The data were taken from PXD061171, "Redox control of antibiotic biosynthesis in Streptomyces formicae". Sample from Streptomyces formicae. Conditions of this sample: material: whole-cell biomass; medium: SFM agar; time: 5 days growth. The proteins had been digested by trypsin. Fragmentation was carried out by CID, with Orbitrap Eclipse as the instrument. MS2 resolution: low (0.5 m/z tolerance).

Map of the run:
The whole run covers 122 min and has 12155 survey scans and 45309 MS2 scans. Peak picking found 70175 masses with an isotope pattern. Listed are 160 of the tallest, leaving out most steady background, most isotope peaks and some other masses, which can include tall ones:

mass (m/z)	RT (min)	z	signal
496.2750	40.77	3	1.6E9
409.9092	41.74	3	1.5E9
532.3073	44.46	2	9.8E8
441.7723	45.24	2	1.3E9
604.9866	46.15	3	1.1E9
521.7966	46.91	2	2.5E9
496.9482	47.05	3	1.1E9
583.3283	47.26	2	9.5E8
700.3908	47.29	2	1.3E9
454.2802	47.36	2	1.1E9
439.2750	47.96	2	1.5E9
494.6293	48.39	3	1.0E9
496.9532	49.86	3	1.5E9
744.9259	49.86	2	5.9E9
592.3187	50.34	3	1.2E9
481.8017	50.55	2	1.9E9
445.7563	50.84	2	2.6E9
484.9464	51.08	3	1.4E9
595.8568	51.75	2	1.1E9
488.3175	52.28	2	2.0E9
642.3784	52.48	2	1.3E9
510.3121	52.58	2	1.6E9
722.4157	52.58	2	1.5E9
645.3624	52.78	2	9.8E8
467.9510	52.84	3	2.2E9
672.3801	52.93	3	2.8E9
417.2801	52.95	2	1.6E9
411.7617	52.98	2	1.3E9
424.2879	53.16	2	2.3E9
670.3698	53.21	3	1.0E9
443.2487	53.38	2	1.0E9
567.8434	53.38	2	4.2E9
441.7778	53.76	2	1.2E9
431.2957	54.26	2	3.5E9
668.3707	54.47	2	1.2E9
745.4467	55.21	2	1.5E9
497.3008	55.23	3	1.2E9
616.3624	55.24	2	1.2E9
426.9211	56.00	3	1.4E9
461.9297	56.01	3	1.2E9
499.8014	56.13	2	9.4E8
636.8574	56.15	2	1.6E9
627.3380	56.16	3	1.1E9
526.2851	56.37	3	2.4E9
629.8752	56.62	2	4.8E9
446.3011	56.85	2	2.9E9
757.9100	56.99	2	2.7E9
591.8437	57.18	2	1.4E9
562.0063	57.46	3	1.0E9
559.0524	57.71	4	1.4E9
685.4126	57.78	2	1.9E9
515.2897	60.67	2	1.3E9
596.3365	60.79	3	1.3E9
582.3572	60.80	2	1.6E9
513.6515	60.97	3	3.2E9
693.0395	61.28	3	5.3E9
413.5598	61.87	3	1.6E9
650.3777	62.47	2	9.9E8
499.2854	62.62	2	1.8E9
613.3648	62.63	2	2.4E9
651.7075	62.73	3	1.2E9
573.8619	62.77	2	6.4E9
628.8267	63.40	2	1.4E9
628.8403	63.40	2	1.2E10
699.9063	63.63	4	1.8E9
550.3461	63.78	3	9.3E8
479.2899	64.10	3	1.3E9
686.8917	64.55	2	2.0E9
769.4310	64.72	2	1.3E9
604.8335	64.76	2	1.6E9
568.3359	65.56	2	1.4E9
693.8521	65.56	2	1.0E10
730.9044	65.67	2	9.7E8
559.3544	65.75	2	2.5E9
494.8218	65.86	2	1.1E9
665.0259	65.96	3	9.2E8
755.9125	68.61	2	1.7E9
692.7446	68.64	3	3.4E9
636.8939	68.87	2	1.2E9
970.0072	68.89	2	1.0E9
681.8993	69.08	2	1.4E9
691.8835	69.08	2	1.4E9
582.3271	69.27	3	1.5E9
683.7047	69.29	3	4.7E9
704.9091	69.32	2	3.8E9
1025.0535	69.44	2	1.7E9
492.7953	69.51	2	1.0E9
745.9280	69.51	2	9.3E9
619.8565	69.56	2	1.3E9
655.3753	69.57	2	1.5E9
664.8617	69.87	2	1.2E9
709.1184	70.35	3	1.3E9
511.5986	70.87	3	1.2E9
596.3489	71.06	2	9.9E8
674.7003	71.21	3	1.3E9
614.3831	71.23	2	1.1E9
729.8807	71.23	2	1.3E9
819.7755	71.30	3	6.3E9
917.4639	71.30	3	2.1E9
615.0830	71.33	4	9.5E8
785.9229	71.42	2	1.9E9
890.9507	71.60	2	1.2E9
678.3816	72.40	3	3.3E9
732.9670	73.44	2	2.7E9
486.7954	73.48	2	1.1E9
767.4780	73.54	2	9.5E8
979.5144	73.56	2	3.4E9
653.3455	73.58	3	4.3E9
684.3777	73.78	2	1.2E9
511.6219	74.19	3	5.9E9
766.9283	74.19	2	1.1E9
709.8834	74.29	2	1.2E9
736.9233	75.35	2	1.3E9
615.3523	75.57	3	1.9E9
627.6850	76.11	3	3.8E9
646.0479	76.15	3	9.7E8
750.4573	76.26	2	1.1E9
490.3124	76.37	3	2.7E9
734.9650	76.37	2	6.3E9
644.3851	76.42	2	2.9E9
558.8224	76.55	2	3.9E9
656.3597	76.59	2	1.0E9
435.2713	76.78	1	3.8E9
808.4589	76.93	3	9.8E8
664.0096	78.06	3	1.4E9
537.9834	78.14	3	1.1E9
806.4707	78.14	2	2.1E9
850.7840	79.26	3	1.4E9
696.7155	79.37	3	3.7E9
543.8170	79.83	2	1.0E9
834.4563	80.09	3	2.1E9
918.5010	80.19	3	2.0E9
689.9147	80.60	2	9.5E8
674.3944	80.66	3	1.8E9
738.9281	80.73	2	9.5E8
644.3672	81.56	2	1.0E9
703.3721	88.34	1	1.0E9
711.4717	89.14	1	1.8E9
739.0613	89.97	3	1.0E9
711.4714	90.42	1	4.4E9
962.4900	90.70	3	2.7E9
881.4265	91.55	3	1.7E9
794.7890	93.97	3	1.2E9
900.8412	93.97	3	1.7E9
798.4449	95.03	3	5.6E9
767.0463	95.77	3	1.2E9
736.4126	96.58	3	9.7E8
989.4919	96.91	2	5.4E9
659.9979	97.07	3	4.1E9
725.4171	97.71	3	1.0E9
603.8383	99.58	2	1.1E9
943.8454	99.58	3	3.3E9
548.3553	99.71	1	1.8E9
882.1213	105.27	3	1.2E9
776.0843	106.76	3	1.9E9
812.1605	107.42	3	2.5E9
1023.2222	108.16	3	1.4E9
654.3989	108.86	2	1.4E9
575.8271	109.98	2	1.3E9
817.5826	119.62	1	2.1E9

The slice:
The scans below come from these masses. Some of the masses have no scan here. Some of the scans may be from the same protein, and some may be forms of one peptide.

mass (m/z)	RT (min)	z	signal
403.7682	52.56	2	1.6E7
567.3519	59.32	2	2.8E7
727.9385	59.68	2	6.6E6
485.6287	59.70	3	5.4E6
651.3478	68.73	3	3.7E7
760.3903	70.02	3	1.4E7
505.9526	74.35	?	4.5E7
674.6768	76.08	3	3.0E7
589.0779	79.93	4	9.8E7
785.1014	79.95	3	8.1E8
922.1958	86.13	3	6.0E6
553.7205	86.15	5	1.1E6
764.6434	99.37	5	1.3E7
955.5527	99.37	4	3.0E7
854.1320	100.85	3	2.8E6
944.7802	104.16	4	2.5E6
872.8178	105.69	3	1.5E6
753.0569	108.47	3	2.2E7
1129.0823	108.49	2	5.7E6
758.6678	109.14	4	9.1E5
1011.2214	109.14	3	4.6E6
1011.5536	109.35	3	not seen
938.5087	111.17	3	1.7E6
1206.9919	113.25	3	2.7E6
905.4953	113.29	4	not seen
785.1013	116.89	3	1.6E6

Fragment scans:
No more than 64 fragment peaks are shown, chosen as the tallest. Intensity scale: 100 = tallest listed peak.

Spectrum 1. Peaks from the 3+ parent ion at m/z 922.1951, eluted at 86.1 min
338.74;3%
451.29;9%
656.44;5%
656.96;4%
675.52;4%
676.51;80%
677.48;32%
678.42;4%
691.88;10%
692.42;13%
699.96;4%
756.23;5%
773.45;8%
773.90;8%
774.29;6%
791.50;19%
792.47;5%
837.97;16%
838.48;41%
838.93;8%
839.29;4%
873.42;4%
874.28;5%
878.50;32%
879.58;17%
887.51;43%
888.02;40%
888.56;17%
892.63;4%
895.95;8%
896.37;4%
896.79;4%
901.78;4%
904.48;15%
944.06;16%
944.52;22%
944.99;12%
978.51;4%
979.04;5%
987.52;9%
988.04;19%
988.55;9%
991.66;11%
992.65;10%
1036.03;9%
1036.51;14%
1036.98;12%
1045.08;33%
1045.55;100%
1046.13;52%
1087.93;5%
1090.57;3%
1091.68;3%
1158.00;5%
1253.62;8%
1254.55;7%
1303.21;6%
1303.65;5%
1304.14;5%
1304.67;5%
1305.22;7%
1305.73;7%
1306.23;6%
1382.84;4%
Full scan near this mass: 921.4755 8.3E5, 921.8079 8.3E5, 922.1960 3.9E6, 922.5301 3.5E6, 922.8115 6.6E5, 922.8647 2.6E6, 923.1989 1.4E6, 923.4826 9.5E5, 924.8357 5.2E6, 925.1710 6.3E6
Peptide: [+304.2071]-FK[+304.2071]EINAAYEVLSDPQK[+304.2071] - 99%
Source protein: Chaperone protein DnaJ (dnaJ, A0ABY3WR11)
Matched peaks: 1045.55 (b13^2+), 676.51 (y3), 887.51 (b10^2+), 878.50 (y5), 677.48 (y3 iso1), 944.52 (b11^2+), 791.50 (y4), 988.04 (b12^2+), 879.58 (y5 iso1), 837.97 (b9^2+), 991.66 (y6), 691.88 (y9^2+ or b7^2+), 1036.03 (b13-H2O^2+), 451.29 (y1), 773.90 (b8^2+), 1158.00 (b15^2+), 792.47 (y4 iso1), 656.44 (b6^2+), 1090.57 (y7), 338.74 (y3^2+)

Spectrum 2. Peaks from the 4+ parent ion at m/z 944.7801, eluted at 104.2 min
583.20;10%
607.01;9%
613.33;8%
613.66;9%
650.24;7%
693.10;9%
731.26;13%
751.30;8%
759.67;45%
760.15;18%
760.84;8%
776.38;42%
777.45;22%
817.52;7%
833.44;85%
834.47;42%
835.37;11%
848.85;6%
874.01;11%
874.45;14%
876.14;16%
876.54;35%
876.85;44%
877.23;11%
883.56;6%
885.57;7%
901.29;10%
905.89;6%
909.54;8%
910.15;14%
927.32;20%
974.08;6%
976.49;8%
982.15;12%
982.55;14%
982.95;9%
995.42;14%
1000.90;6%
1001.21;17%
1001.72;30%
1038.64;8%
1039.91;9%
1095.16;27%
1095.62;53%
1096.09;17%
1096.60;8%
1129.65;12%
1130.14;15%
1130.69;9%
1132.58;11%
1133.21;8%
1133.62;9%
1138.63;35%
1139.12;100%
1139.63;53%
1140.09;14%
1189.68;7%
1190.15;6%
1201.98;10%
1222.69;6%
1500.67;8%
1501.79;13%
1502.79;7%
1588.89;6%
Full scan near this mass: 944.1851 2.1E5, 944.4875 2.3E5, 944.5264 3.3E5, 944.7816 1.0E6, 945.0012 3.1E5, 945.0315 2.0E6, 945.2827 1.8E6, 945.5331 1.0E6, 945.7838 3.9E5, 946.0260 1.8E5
Peptide: [+304.2071]-STAATGK[+304.2071]PVVLIAEELSPATVDALGPDFEIR - 90%
Source protein: D-3-phosphoglycerate dehydrogenase (KY5_5674, A0A291QGG2)
Matched peaks: 1139.12 (b17^2+), 833.44 (y7), 834.47 (y7 iso1), 776.38 (y6), 1095.16 (b16^2+), 777.45 (y6 iso1), 995.42 (y25^3+), 874.45 (b12^2+), 1132.58 (y10), 613.66 (b7^2+), 1500.67 (y14), 1038.64 (b15^2+), 909.54 (b13^2+), 817.52 (b11^2+), 974.08 (b14^2+), 1222.69 (b19^2+)

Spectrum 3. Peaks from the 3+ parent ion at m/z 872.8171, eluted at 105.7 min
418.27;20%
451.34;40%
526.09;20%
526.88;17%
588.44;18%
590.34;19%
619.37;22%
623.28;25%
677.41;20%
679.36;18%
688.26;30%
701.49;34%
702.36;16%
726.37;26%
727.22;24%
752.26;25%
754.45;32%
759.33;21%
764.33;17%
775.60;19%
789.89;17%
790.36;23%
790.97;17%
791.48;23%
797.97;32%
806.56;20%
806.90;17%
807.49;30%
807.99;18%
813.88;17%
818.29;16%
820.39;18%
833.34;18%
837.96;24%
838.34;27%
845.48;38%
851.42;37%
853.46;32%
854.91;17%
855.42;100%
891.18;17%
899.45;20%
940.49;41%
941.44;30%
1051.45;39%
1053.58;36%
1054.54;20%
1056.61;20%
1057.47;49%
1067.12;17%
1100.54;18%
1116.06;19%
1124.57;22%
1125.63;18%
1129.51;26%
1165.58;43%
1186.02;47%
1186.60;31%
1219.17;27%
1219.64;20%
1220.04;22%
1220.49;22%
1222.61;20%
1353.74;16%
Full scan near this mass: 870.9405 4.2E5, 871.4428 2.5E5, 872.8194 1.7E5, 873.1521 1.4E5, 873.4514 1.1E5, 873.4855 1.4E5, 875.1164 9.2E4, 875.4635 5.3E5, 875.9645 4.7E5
Peptide: [+304.2071]-IVAIGEYDVDLALADHMVVLR - 99%
Source protein: D-3-phosphoglycerate dehydrogenase (KY5_5674, A0A291QGG2)
Matched peaks: 1165.58 (b8 or b19^2+), 940.49 (y8), 851.42 (y7-H2O), 1053.58 (y9), 701.49 (b4), 754.45 (y6), 941.44 (y8 iso1), 726.37 (y13^2+), 619.37 (y11^2+), 1124.57 (y10), 1219.64 (y11-H2O), 1054.54 (y9 iso1), 418.27 (b1), 1116.06 (b18^2+), 1100.54 (y20^2+), 1125.63 (y10 iso1), 588.44 (b3), 702.36 (b4 iso1)

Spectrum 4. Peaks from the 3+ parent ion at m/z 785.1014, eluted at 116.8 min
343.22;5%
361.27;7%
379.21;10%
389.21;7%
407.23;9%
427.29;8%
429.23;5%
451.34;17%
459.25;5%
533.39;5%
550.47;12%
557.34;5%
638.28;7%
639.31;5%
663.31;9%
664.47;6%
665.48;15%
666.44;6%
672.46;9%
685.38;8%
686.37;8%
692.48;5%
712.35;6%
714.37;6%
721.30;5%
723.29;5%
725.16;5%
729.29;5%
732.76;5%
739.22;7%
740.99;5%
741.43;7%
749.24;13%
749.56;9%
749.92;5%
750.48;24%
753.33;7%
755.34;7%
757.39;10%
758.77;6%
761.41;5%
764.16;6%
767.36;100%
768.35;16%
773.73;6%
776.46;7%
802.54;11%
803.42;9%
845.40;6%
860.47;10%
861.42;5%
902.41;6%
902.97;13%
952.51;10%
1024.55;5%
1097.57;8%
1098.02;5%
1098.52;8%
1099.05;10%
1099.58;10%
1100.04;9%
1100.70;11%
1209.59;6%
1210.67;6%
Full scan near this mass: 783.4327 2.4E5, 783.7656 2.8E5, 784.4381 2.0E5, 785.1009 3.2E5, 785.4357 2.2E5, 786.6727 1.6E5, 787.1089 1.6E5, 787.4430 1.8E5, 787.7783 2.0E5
Peptide: [+304.2071]-LDVEVYGEITQHDVK[+304.2071] - 90%
Source protein: D-3-phosphoglycerate dehydrogenase (KY5_5674, A0A291QGG2)
Matched peaks: 767.36 (b11-H2O^2+), 451.34 (y1), 665.48 (y3), 550.47 (y2), 802.54 (y4), 860.47 (b5), 776.46 (b11^2+), 666.44 (y3 iso1), 1209.59 (b8), 761.41 (b4)

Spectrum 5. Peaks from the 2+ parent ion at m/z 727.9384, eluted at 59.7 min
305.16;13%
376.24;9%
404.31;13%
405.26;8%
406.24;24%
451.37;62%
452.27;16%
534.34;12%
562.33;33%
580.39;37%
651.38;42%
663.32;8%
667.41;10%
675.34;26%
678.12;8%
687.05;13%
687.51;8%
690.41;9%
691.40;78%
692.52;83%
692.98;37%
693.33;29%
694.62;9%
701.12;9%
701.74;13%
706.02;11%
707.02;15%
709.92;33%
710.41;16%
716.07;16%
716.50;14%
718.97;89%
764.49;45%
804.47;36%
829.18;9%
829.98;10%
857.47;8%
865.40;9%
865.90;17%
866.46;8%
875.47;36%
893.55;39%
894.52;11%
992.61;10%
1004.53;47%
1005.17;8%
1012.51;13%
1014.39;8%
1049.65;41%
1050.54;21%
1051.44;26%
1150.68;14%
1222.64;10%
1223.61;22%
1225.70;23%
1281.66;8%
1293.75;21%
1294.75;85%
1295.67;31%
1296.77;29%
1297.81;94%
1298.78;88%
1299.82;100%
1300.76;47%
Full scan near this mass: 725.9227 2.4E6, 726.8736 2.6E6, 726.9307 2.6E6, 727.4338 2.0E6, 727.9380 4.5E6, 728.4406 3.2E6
Peptide: [+304.2071]-TGVELAEK[+304.2071] - 99%
Source protein: D-3-phosphoglycerate dehydrogenase (KY5_5674, A0A291QGG2)
Matched peaks: 718.97 (p-H2O^2+), 691.40 (b4), 451.37 (y1), 1004.53 (b7), 764.49 (y4), 651.38 (y3), 1049.65 (y7), 893.55 (y5), 580.39 (y2), 875.47 (b6), 804.47 (b5), 562.33 (b3), 406.24 (b1), 1050.54 (y7 iso1), 452.27 (y1 iso1), 534.34 (a3), 894.52 (y5 iso1), 992.61 (y6), 857.47 (b6-H2O)

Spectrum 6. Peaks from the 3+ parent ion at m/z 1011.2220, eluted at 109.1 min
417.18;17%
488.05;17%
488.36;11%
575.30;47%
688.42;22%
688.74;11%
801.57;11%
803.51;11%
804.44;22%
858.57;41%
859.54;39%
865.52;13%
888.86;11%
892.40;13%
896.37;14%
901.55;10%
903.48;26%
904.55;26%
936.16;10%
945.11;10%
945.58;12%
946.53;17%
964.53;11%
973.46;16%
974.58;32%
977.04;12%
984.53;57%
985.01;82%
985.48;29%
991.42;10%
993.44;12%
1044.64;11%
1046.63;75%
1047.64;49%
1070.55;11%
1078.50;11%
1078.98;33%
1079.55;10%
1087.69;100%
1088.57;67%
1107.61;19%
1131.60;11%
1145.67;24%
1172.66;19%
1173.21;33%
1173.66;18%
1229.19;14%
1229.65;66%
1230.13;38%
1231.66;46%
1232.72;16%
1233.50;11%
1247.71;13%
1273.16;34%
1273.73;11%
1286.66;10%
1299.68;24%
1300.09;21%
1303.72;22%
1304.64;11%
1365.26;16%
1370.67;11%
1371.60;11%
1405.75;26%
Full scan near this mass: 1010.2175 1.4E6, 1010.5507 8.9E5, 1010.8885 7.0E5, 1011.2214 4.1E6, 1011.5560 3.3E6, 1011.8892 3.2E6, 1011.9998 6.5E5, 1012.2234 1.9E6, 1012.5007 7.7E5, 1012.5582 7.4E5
Peptide: [+304.2071]-VGDEVVAIGSPEGLTGTVTSGIISALER - 99%
Source protein: Putative protease (KY5_3795, A0A291QBH1)
Matched peaks: 1087.69 (b8 or b20^2+), 1046.63 (y10), 1229.65 (b23^2+ or y12-NH3), 984.53 (b18-H2O^2+), 1047.64 (y10 iso1), 575.30 (y5), 1231.66 (b10), 858.57 (y8), 1273.16 (b24^2+), 974.58 (b7), 903.48 (b6), 1145.67 (y11), 1303.72 (y13), 688.42 (y6), 804.44 (b5), 1172.66 (b22^2+), 417.18 (y3), 946.53 (a7), 1232.72 (b10 iso1), 945.58 (y9), 488.36 (y4), 1304.64 (y13 iso1), 801.57 (y7), 1286.66 (y13-NH3 or y26^2+)

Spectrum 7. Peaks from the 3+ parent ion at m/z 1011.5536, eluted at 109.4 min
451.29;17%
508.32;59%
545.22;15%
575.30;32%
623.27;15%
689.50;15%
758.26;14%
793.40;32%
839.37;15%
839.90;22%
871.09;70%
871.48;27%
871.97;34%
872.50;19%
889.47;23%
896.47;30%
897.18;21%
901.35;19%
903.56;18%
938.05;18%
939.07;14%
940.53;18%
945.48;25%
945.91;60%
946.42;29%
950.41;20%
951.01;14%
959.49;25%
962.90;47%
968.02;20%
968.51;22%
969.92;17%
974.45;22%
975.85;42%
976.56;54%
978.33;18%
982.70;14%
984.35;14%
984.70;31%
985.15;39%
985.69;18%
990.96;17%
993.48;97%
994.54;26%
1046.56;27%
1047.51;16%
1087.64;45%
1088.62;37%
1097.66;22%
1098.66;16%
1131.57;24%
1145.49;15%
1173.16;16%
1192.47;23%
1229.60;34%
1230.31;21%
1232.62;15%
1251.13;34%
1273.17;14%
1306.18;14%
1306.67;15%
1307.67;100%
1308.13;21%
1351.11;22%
Peptide: [+304.2071]-VGDEVVAIGSPEGLTGTVTSGIISALER as its M+1 isotope - 90%
Source protein: Putative protease (KY5_3795, A0A291QBH1)
Matched peaks: 993.48 (b18^2+), 1087.64 (b8 or b20^2+), 1229.60 (b23^2+), 575.30 (y5), 984.70 (b18-H2O^2+), 1046.56 (y10), 945.48 (y9), 974.45 (b7), 1308.13 (b25^2+), 903.56 (b6), 1047.51 (y10 iso1), 1145.49 (y11), 1273.17 (b24^2+)

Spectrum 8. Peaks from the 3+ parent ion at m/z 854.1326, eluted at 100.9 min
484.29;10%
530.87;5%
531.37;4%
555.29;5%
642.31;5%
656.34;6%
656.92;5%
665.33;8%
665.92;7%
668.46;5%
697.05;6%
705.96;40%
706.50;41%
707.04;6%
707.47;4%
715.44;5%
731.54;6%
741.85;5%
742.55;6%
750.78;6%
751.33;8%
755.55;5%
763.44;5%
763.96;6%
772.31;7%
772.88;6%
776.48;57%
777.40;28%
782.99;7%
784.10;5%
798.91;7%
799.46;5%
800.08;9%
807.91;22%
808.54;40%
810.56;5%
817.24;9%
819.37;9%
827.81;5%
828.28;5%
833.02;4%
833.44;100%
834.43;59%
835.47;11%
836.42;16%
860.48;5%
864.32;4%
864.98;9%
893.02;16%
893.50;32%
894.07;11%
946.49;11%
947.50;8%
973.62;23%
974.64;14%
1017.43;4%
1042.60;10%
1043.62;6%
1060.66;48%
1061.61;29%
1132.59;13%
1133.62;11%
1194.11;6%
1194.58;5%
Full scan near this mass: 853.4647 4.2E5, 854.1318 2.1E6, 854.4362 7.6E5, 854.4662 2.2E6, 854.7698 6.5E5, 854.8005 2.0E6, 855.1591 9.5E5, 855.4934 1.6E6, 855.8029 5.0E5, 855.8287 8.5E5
Relative to scan 2, the neutral mass is about 1215.72 Da lighter. Recurring here: that scan's y6, y7 and y10.
Peptide: [+304.2071]-LIAEELSPATVDALGPDFEIR - 99%
Source protein: D-3-phosphoglycerate dehydrogenase (KY5_5674, A0A291QGG2)
Matched peaks: 833.44 (y7), 834.43 (y7 iso1), 776.48 (y6), 1060.66 (b7), 705.96 (b11-H2O^2+), 893.50 (b15^2+), 1061.61 (b7 iso1), 777.40 (y6 iso1), 973.62 (b6), 807.91 (b13^2+), 974.64 (b6 iso1), 1132.59 (y10), 1133.62 (y10 iso1), 946.49 (y8), 1042.60 (b7-H2O), 864.98 (b14^2+), 947.50 (y8 iso1), 665.33 (b10^2+), 1043.62 (b7-H2O iso1), 731.54 (b4), 860.48 (b5), 531.37 (b2)

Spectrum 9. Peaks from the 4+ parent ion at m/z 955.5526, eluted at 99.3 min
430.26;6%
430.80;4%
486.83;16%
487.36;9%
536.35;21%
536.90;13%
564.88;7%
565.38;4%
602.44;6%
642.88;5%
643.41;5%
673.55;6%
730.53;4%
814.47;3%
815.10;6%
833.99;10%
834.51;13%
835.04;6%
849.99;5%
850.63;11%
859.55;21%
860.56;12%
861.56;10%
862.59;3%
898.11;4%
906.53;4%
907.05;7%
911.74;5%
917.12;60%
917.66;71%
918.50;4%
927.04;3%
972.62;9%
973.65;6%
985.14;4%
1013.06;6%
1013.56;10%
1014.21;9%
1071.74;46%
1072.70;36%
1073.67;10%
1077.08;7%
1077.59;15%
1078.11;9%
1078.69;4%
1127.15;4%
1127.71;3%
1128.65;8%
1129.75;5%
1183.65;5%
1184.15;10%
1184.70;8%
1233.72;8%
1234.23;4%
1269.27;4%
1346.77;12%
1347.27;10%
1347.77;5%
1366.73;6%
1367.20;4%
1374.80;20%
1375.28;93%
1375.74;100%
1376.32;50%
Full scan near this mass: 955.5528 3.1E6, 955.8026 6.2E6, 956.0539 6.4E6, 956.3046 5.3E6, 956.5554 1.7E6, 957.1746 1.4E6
Peptide: [+304.2071]-LALAGELVPDAVNVQGGVIAEDVRPGLPLAEK[+304.2071] - 99%
Source protein: D-3-phosphoglycerate dehydrogenase (KY5_5674, A0A291QGG2)
Matched peaks: 917.66 (b16-H2O^2+), 917.12 (y24^3+), 1071.74 (b8), 1072.70 (b8 iso1), 536.35 (b8^2+), 859.55 (b6), 1374.80 (y24^2+), 486.83 (b7^2+), 1077.59 (y18^2+), 860.56 (b6 iso1), 1184.15 (y20^2+), 833.99 (b14^2+), 972.62 (b7), 1128.65 (y8), 564.88 (y8^2+), 1013.06 (y17^2+), 602.44 (b3), 673.55 (b4), 973.65 (b7 iso1), 849.99 (y13^2+), 1129.75 (y8 iso1), 906.53 (y14^2+), 730.53 (b5), 814.47 (y12^2+)

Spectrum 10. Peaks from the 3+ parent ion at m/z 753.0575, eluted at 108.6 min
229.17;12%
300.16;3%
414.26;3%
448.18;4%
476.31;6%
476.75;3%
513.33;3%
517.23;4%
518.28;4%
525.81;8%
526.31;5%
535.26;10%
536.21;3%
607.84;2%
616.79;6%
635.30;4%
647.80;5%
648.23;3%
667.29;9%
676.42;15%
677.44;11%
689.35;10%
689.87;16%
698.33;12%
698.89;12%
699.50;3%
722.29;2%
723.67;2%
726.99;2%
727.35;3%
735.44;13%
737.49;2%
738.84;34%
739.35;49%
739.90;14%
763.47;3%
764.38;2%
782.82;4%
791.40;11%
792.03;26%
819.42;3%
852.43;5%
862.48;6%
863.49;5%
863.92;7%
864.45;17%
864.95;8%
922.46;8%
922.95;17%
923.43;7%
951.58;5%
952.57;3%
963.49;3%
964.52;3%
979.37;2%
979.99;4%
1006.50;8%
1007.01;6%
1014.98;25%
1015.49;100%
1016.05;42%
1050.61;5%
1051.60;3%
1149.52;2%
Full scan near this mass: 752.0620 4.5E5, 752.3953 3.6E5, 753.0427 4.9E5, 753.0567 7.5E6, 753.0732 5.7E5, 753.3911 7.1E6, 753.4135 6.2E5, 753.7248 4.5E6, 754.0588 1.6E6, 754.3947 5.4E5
Peptide: [+304.2071]-GVFEDVVDETVSYVNAPL - 90%
Source protein: D-3-phosphoglycerate dehydrogenase (KY5_5674, A0A291QGG2)
Matched peaks: 1015.49 (b16^2+), 739.35 (b11-H2O^2+), 922.95 (b14^2+), 676.42 (y6), 229.17 (y2), 698.33 (b10^2+), 791.40 (b12^2+), 689.35 (b10-H2O^2+), 862.48 (y8), 1050.61 (b7), 852.43 (b5), 647.80 (b9^2+), 951.58 (b6), 1051.60 (b7 iso1), 963.49 (y9), 952.57 (b6 iso1), 414.26 (y4), 763.47 (y7), 300.16 (y3), 513.33 (y5), 737.49 (b4)

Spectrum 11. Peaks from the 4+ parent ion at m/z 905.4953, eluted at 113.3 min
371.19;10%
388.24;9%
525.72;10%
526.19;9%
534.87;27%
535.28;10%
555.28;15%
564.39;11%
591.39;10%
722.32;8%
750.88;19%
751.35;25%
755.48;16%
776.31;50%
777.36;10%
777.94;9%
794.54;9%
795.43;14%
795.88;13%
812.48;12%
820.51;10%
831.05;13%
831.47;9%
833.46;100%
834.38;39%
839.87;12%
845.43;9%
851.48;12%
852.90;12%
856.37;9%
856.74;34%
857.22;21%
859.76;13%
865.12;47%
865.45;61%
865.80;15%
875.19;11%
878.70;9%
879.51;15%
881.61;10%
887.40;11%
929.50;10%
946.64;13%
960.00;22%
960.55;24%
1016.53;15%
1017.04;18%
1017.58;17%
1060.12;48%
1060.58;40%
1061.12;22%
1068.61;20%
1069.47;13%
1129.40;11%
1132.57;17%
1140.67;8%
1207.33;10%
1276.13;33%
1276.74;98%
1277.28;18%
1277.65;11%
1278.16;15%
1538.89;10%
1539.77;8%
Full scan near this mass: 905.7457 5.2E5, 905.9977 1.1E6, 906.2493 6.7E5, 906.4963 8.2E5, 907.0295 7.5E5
Against scan 2, the neutral mass is about 157.14 Da lighter. The peaks in common include scan 2's y6, y7 and y10. Shifted by that mass, divided by the ion's charge: that scan's b7^2+ to 534.87 (b8^2+ here), b12^2+ to 795.43 (b13^2+ here), b13^2+ to 831.05 (b14^2+ here), b15^2+ to 960.00 (b16^2+ here), b16^2+ to 1016.53 (b17^2+ here).
Peptide: M[+15.9949]STAATGK[+304.2071]PVVLIAEELSPATVDALGPDFEIR - 90%
Source protein: D-3-phosphoglycerate dehydrogenase (KY5_5674, A0A291QGG2)
Matched peaks: 833.46 (y7), 776.31 (y6), 1060.12 (b18^2+), 834.38 (y7 iso1), 1276.13 (y24^2+), 534.87 (b8^2+), 960.00 (b16^2+), 1068.61 (b8), 750.88 (y14^2+), 1132.57 (y10), 1017.58 (y9), 1016.53 (b17^2+), 795.43 (b13^2+), 831.05 (b14^2+), 1069.47 (b8 iso1), 946.64 (y8), 564.39 (y4), 929.50 (y8-NH3), 777.36 (y6 iso1), 794.54 (y15^2+)

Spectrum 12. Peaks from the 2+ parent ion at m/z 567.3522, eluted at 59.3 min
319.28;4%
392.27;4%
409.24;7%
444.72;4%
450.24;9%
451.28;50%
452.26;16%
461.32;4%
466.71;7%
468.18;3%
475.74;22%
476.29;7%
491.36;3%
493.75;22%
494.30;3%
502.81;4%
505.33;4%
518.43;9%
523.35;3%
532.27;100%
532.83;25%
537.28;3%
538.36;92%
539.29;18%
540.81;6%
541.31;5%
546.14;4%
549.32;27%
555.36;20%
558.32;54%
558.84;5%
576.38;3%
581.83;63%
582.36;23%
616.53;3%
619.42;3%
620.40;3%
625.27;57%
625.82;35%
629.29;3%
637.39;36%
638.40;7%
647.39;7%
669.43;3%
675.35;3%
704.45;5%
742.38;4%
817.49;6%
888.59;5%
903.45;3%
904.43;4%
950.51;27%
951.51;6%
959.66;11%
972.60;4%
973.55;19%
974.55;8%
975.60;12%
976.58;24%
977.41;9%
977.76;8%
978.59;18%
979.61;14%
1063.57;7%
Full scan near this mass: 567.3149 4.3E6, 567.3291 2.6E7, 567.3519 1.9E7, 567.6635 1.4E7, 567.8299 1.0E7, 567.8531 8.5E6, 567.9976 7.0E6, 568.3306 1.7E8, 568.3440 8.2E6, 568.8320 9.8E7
Peptide: [+304.2071]-SLAAGLAAR - 90%
Source protein: D-inositol 3-phosphate glycosyltransferase (KY5_1679c, A0A291Q5D6)
Matched peaks: 959.66 (b8), 647.39 (b4), 817.49 (b6), 704.45 (b5), 888.59 (b7), 541.31 (y6-NH3), 742.38 (y8), 505.33 (b2), 392.27 (b1), 576.38 (b3), 619.42 (a4)

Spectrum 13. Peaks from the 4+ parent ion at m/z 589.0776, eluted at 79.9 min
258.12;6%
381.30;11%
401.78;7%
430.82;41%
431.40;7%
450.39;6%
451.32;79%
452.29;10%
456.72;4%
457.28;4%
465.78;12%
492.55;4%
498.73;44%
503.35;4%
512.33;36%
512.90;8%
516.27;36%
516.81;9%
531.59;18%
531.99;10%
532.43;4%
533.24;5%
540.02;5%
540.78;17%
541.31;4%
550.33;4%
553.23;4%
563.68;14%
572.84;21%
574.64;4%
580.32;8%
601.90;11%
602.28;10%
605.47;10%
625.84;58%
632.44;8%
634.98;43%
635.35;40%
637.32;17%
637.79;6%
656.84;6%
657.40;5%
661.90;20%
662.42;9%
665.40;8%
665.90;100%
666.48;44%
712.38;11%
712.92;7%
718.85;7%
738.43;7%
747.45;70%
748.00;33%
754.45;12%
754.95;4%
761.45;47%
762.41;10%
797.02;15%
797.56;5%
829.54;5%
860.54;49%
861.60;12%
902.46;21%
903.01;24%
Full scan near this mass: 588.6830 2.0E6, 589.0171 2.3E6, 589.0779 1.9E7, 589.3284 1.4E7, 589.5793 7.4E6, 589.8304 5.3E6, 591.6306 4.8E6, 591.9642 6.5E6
Same neutral mass as scan 4, in a different charge state, but 37 min earlier. The peaks in common include scan 4's b4, b5, y1, y2 and y3.
Peptide: [+304.2071]-LDVEVYGEITQHDVK[+304.2071] - 99%
Source protein: D-3-phosphoglycerate dehydrogenase (KY5_5674, A0A291QGG2)
Matched peaks: 665.90 (y9^2+), 451.32 (y1), 747.45 (y10^2+), 860.54 (b5), 761.45 (b4), 498.73 (y10^3+), 572.84 (y7^2+), 661.90 (b9^2+), 637.32 (y8^2+), 540.78 (b7^2+), 797.02 (y11^2+), 465.78 (y5^2+), 712.38 (b10^2+), 762.41 (b4 iso1), 531.99 (b7-H2O^2+ or y11^3+), 452.29 (y1 iso1), 605.47 (b8^2+), 665.40 (y3), 632.44 (b3), 401.78 (y4^2+), 550.33 (y2)

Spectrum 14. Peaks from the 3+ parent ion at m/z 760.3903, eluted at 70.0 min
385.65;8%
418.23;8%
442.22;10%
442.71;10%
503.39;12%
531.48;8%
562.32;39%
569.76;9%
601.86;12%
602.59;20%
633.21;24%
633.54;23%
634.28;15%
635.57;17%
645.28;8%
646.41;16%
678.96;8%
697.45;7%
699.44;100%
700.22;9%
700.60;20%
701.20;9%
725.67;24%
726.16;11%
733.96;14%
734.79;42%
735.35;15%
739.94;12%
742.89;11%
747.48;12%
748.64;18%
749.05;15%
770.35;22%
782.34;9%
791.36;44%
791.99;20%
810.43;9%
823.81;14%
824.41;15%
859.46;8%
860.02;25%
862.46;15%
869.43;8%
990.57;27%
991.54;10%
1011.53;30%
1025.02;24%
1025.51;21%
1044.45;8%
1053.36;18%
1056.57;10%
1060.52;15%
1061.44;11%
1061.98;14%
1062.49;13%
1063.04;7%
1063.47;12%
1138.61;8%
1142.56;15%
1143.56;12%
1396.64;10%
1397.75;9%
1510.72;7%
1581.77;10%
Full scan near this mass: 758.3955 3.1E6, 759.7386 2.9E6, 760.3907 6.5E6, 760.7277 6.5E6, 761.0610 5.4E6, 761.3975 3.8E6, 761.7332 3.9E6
Peptide: [+304.2071]-ILTDDQFSGDLHAGGSSVR - 99%
Source protein: Cytochrome P450 monooxygenase (KY5_8071c, A0A291QN04)
Matched peaks: 562.32 (y6), 990.57 (b6), 633.21 (y7), 770.35 (y8), 1053.36 (b18^2+), 862.46 (b5), 1142.56 (y12), 824.41 (y16^2+ or b12^2+), 503.39 (a2), 1143.56 (y12 iso1), 747.48 (b4), 442.71 (y9^2+), 991.54 (b6 iso1), 1396.64 (b10), 1397.75 (b10 iso1), 531.48 (b2), 418.23 (b1), 859.46 (b13^2+), 645.28 (y13^2+), 385.65 (y8^2+)

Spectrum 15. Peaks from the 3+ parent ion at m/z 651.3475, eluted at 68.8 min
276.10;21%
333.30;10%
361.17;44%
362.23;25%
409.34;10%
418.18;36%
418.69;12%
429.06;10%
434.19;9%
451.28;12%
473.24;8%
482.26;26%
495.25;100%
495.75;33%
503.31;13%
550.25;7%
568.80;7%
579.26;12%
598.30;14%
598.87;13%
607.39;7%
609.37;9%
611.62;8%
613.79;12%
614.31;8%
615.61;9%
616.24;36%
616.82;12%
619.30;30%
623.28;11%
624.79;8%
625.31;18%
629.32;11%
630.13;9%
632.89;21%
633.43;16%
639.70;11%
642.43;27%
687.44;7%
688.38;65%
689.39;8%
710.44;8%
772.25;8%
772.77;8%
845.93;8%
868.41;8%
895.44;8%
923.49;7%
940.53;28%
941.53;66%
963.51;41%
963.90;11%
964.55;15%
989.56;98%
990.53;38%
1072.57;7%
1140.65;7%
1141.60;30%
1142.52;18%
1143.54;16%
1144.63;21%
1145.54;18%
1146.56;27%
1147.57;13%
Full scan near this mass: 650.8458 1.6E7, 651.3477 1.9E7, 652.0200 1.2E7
Peptide: [+304.2071]-PTGQFQPGQQGLFSR - 75%; other - 25%
Source protein: Chaperone protein DnaJ (dnaJ, A0ABY3WR11), if the peptide is right
Matched peaks: 495.25 (y9^2+), 989.56 (y9), 688.38 (b4), 963.51 (b6), 990.53 (y9 iso1), 418.18 (y7^2+), 632.89 (y11^2+), 503.31 (b2), 579.26 (y5), 623.28 (b9^2+), 409.34 (y3 or y7-H2O^2+), 689.39 (b4 iso1), 845.93 (b13^2+), 614.31 (b9-H2O^2+), 772.77 (b12^2+), 687.44 (b10^2+)

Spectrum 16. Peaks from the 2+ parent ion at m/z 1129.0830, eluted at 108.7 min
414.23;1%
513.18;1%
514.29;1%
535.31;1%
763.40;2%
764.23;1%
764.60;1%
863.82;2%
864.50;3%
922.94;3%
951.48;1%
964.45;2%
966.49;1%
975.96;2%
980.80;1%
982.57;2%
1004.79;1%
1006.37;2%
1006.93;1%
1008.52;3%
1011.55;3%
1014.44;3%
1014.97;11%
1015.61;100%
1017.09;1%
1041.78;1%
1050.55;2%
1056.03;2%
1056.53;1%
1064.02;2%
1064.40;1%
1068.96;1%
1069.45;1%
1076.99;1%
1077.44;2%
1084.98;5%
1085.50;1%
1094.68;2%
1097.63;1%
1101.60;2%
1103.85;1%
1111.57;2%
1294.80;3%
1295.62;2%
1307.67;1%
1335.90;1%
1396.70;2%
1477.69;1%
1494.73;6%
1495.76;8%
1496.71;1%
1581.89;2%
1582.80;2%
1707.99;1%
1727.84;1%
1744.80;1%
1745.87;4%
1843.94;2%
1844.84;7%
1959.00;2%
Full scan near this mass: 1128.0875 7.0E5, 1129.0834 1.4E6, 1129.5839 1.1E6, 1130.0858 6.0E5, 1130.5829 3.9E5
Peptide: [+304.2071]-GVFEDVVDETVSYVNAPL - 90%
Source protein: D-3-phosphoglycerate dehydrogenase (KY5_5674, A0A291QGG2)
Matched peaks: 1014.97 (b16^2+), 1494.73 (b11), 1294.80 (b9), 763.40 (y7), 1295.62 (b9 iso1), 764.23 (y7 iso1)

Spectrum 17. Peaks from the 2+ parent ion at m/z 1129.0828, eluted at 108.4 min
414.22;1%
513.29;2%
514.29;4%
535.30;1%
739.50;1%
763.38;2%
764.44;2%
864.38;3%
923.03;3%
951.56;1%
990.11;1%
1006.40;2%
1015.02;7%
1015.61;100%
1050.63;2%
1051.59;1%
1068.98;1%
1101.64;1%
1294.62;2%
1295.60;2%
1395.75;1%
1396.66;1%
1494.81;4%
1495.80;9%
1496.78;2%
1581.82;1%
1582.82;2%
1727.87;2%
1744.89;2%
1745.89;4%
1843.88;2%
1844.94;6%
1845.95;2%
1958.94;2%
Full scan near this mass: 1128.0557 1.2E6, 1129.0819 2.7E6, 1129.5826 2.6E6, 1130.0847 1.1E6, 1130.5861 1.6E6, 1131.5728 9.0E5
Same neutral mass as scan 10, in a different charge state and at about the same time. Shared peaks include scan 10's y4, y5 and y7.
Peptide: [+304.2071]-GVFEDVVDETVSYVNAPL - 90%
Source protein: D-3-phosphoglycerate dehydrogenase (KY5_5674, A0A291QGG2)
Matched peaks: 1494.81 (b11), 763.38 (y7), 1843.88 (b14), 513.29 (y5), 1744.89 (b13), 1294.62 (b9), 764.44 (y7 iso1), 414.22 (y4), 1581.82 (b12), 1395.75 (b10)

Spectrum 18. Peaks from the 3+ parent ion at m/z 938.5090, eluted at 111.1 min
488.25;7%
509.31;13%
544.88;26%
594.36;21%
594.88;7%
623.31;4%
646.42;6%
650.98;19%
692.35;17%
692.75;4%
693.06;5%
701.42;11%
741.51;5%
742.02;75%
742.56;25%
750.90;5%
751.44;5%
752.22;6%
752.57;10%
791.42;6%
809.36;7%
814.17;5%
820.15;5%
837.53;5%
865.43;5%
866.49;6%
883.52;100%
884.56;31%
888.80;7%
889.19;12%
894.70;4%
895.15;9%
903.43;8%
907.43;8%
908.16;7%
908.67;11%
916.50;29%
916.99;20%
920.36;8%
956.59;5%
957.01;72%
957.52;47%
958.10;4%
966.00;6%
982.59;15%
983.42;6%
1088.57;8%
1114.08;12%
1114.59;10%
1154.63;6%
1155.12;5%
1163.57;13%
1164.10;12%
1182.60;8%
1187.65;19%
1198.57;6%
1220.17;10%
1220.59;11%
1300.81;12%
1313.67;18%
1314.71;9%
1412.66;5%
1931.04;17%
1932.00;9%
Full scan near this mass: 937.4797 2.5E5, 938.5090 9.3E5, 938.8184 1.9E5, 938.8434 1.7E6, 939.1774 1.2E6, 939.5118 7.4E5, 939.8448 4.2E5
Peptide: [+304.2071]-ADVGGEALAVLTVDDTVPQAVLNEL - 90%
Source protein: D-3-phosphoglycerate dehydrogenase (KY5_5674, A0A291QGG2)
Matched peaks: 883.52 (y8), 742.02 (b13-H2O^2+), 957.01 (b17-H2O^2+), 884.56 (y8 iso1), 916.50 (b16^2+), 544.88 (b9^2+), 594.36 (b10^2+), 650.98 (b11^2+), 1187.65 (b10), 1313.67 (y12), 692.35 (b12-H2O^2+), 1931.04 (b17), 982.59 (y9), 1163.57 (b21^2+), 509.31 (b8^2+), 1300.81 (b11), 1114.08 (b20^2+), 701.42 (b12^2+), 1220.59 (b22^2+), 1314.71 (y12 iso1), 1932.00 (b17 iso1), 1088.57 (b9), 907.43 (b16-H2O^2+), 488.25 (y4), 966.00 (b17^2+), 1198.57 (y11), 983.42 (y9 iso1), 1154.63 (b21-H2O^2+), 750.90 (b13^2+), 865.43 (y8-H2O), 1412.66 (y13)

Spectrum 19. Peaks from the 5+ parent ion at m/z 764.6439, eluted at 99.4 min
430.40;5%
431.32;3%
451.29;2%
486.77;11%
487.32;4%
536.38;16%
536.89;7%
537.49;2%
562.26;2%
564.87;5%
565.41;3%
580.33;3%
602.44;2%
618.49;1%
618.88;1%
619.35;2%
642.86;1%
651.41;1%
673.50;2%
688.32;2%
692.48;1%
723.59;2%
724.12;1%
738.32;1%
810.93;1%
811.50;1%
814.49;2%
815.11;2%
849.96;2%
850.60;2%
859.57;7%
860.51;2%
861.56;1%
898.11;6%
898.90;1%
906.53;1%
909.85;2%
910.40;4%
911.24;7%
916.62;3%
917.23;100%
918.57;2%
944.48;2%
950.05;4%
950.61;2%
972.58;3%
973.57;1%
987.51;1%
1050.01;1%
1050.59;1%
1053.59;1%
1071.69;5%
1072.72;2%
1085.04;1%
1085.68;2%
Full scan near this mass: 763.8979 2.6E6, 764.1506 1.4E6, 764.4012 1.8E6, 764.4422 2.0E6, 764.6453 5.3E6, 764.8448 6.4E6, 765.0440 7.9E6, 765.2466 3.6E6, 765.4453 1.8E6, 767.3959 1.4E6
The same neutral mass as scan 9, in a different charge state and at about the same time. Recurring here: that scan's b4, b6, b7, b7^2+, b8, b8^2+, y8^2+ and y24^3+.
Peptide: [+304.2071]-LALAGELVPDAVNVQGGVIAEDVRPGLPLAEK[+304.2071] - 99%
Source protein: D-3-phosphoglycerate dehydrogenase (KY5_5674, A0A291QGG2)
Matched peaks: 917.23 (y24^3+), 536.38 (b8^2+), 486.77 (b7^2+), 859.57 (b6), 1071.69 (b8), 564.87 (y8^2+), 972.58 (b7), 580.33 (y2), 451.29 (y1), 1072.72 (b8 iso1), 673.50 (b4), 860.51 (b6 iso1), 973.57 (b7 iso1)

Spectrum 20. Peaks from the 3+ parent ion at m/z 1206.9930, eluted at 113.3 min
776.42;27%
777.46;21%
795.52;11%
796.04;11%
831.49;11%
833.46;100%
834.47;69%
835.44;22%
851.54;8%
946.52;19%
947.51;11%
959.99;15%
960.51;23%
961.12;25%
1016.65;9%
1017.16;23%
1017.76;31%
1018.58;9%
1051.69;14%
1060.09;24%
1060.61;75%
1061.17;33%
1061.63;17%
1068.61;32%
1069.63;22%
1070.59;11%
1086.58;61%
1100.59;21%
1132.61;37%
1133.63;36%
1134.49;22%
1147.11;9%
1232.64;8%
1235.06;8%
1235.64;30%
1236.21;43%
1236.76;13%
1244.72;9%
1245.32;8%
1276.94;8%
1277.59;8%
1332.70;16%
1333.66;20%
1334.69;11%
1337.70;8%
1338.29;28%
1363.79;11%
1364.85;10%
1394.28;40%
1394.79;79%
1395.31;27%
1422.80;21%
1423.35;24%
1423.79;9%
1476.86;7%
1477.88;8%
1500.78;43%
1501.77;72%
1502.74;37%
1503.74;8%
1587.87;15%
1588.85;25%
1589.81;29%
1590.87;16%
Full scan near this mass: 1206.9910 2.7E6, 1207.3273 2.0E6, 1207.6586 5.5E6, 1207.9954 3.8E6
The same neutral mass as scan 11, in a different charge state and at about the same time. Shared peaks include that scan's b16^2+, b17^2+, b18^2+, y6, y7, y8, y9 and y10.
Peptide: M[+15.9949]STAATGK[+304.2071]PVVLIAEELSPATVDALGPDFEIR - 90%
Source protein: D-3-phosphoglycerate dehydrogenase (KY5_5674, A0A291QGG2)
Matched peaks: 833.46 (y7), 834.47 (y7 iso1), 1500.78 (y14), 1132.61 (y10), 1068.61 (b8), 1017.76 (y9), 776.42 (y6), 1060.09 (b18^2+), 1069.63 (b8 iso1), 946.52 (y8), 1332.70 (y12), 959.99 (b16^2+), 1587.87 (y15), 795.52 (b13^2+), 947.51 (y8 iso1), 1363.79 (b11), 1364.85 (b11 iso1), 1016.65 (b17^2+), 1018.58 (y9 iso1), 1477.88 (b12 iso1), 1235.06 (b22-H2O^2+), 1476.86 (b12)

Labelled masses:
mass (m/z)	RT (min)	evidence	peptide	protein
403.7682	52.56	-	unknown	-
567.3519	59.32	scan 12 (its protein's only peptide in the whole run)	[+304.2071]-SLAAGLAAR	D-inositol 3-phosphate glycosyltransferase (A0A291Q5D6) (rests on one peptide)
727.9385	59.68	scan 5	[+304.2071]-TGVELAEK[+304.2071]	D-3-phosphoglycerate dehydrogenase (A0A291QGG2)
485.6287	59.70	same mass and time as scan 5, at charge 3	[+304.2071]-TGVELAEK[+304.2071]	D-3-phosphoglycerate dehydrogenase (A0A291QGG2)
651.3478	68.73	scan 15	[+304.2071]-PTGQFQPGQQGLFSR (uncertain)	dnaJ, if the peptide is right
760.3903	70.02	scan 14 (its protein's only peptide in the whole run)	[+304.2071]-ILTDDQFSGDLHAGGSSVR	Cytochrome P450 monooxygenase (A0A291QN04) (rests on one peptide)
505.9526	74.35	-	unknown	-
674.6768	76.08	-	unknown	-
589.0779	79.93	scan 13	[+304.2071]-LDVEVYGEITQHDVK[+304.2071]	D-3-phosphoglycerate dehydrogenase (A0A291QGG2)
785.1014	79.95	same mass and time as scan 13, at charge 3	[+304.2071]-LDVEVYGEITQHDVK[+304.2071]	D-3-phosphoglycerate dehydrogenase (A0A291QGG2)
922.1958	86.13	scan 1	[+304.2071]-FK[+304.2071]EINAAYEVLSDPQK[+304.2071]	dnaJ
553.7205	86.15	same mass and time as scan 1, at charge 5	[+304.2071]-FK[+304.2071]EINAAYEVLSDPQK[+304.2071]	dnaJ
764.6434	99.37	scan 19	[+304.2071]-LALAGELVPDAVNVQGGVIAEDVRPGLPLAEK[+304.2071]	D-3-phosphoglycerate dehydrogenase (A0A291QGG2)
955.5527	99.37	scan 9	[+304.2071]-LALAGELVPDAVNVQGGVIAEDVRPGLPLAEK[+304.2071]	D-3-phosphoglycerate dehydrogenase (A0A291QGG2)
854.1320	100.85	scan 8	[+304.2071]-LIAEELSPATVDALGPDFEIR	D-3-phosphoglycerate dehydrogenase (A0A291QGG2)
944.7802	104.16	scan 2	[+304.2071]-STAATGK[+304.2071]PVVLIAEELSPATVDALGPDFEIR	D-3-phosphoglycerate dehydrogenase (A0A291QGG2)
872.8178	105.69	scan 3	[+304.2071]-IVAIGEYDVDLALADHMVVLR	D-3-phosphoglycerate dehydrogenase (A0A291QGG2)
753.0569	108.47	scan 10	[+304.2071]-GVFEDVVDETVSYVNAPL	D-3-phosphoglycerate dehydrogenase (A0A291QGG2)
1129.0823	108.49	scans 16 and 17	[+304.2071]-GVFEDVVDETVSYVNAPL	D-3-phosphoglycerate dehydrogenase (A0A291QGG2)
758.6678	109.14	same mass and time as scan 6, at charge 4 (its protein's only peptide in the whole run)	[+304.2071]-VGDEVVAIGSPEGLTGTVTSGIISALER	Putative protease (A0A291QBH1) (rests on one peptide)
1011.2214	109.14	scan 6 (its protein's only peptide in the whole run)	[+304.2071]-VGDEVVAIGSPEGLTGTVTSGIISALER	Putative protease (A0A291QBH1) (rests on one peptide)
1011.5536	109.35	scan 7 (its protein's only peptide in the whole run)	[+304.2071]-VGDEVVAIGSPEGLTGTVTSGIISALER as its M+1 isotope	Putative protease (A0A291QBH1) (rests on one peptide)
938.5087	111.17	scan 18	[+304.2071]-ADVGGEALAVLTVDDTVPQAVLNEL	D-3-phosphoglycerate dehydrogenase (A0A291QGG2)
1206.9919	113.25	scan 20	M[+15.9949]STAATGK[+304.2071]PVVLIAEELSPATVDALGPDFEIR	D-3-phosphoglycerate dehydrogenase (A0A291QGG2)
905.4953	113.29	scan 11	M[+15.9949]STAATGK[+304.2071]PVVLIAEELSPATVDALGPDFEIR	D-3-phosphoglycerate dehydrogenase (A0A291QGG2)
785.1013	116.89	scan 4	[+304.2071]-LDVEVYGEITQHDVK[+304.2071]	D-3-phosphoglycerate dehydrogenase (A0A291QGG2)

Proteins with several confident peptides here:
- Scans 2, 3, 4, 5, 8, 9, 10, 11, 13, 16, 17, 18, 19 and 20: 9 peptides of D-3-phosphoglycerate dehydrogenase (KY5_5674, A0A291QGG2). These scans cover residues 1-32, 140-147, 306-337, 353-367, 376-393, 444-464 and 494-518 of its 534 residues.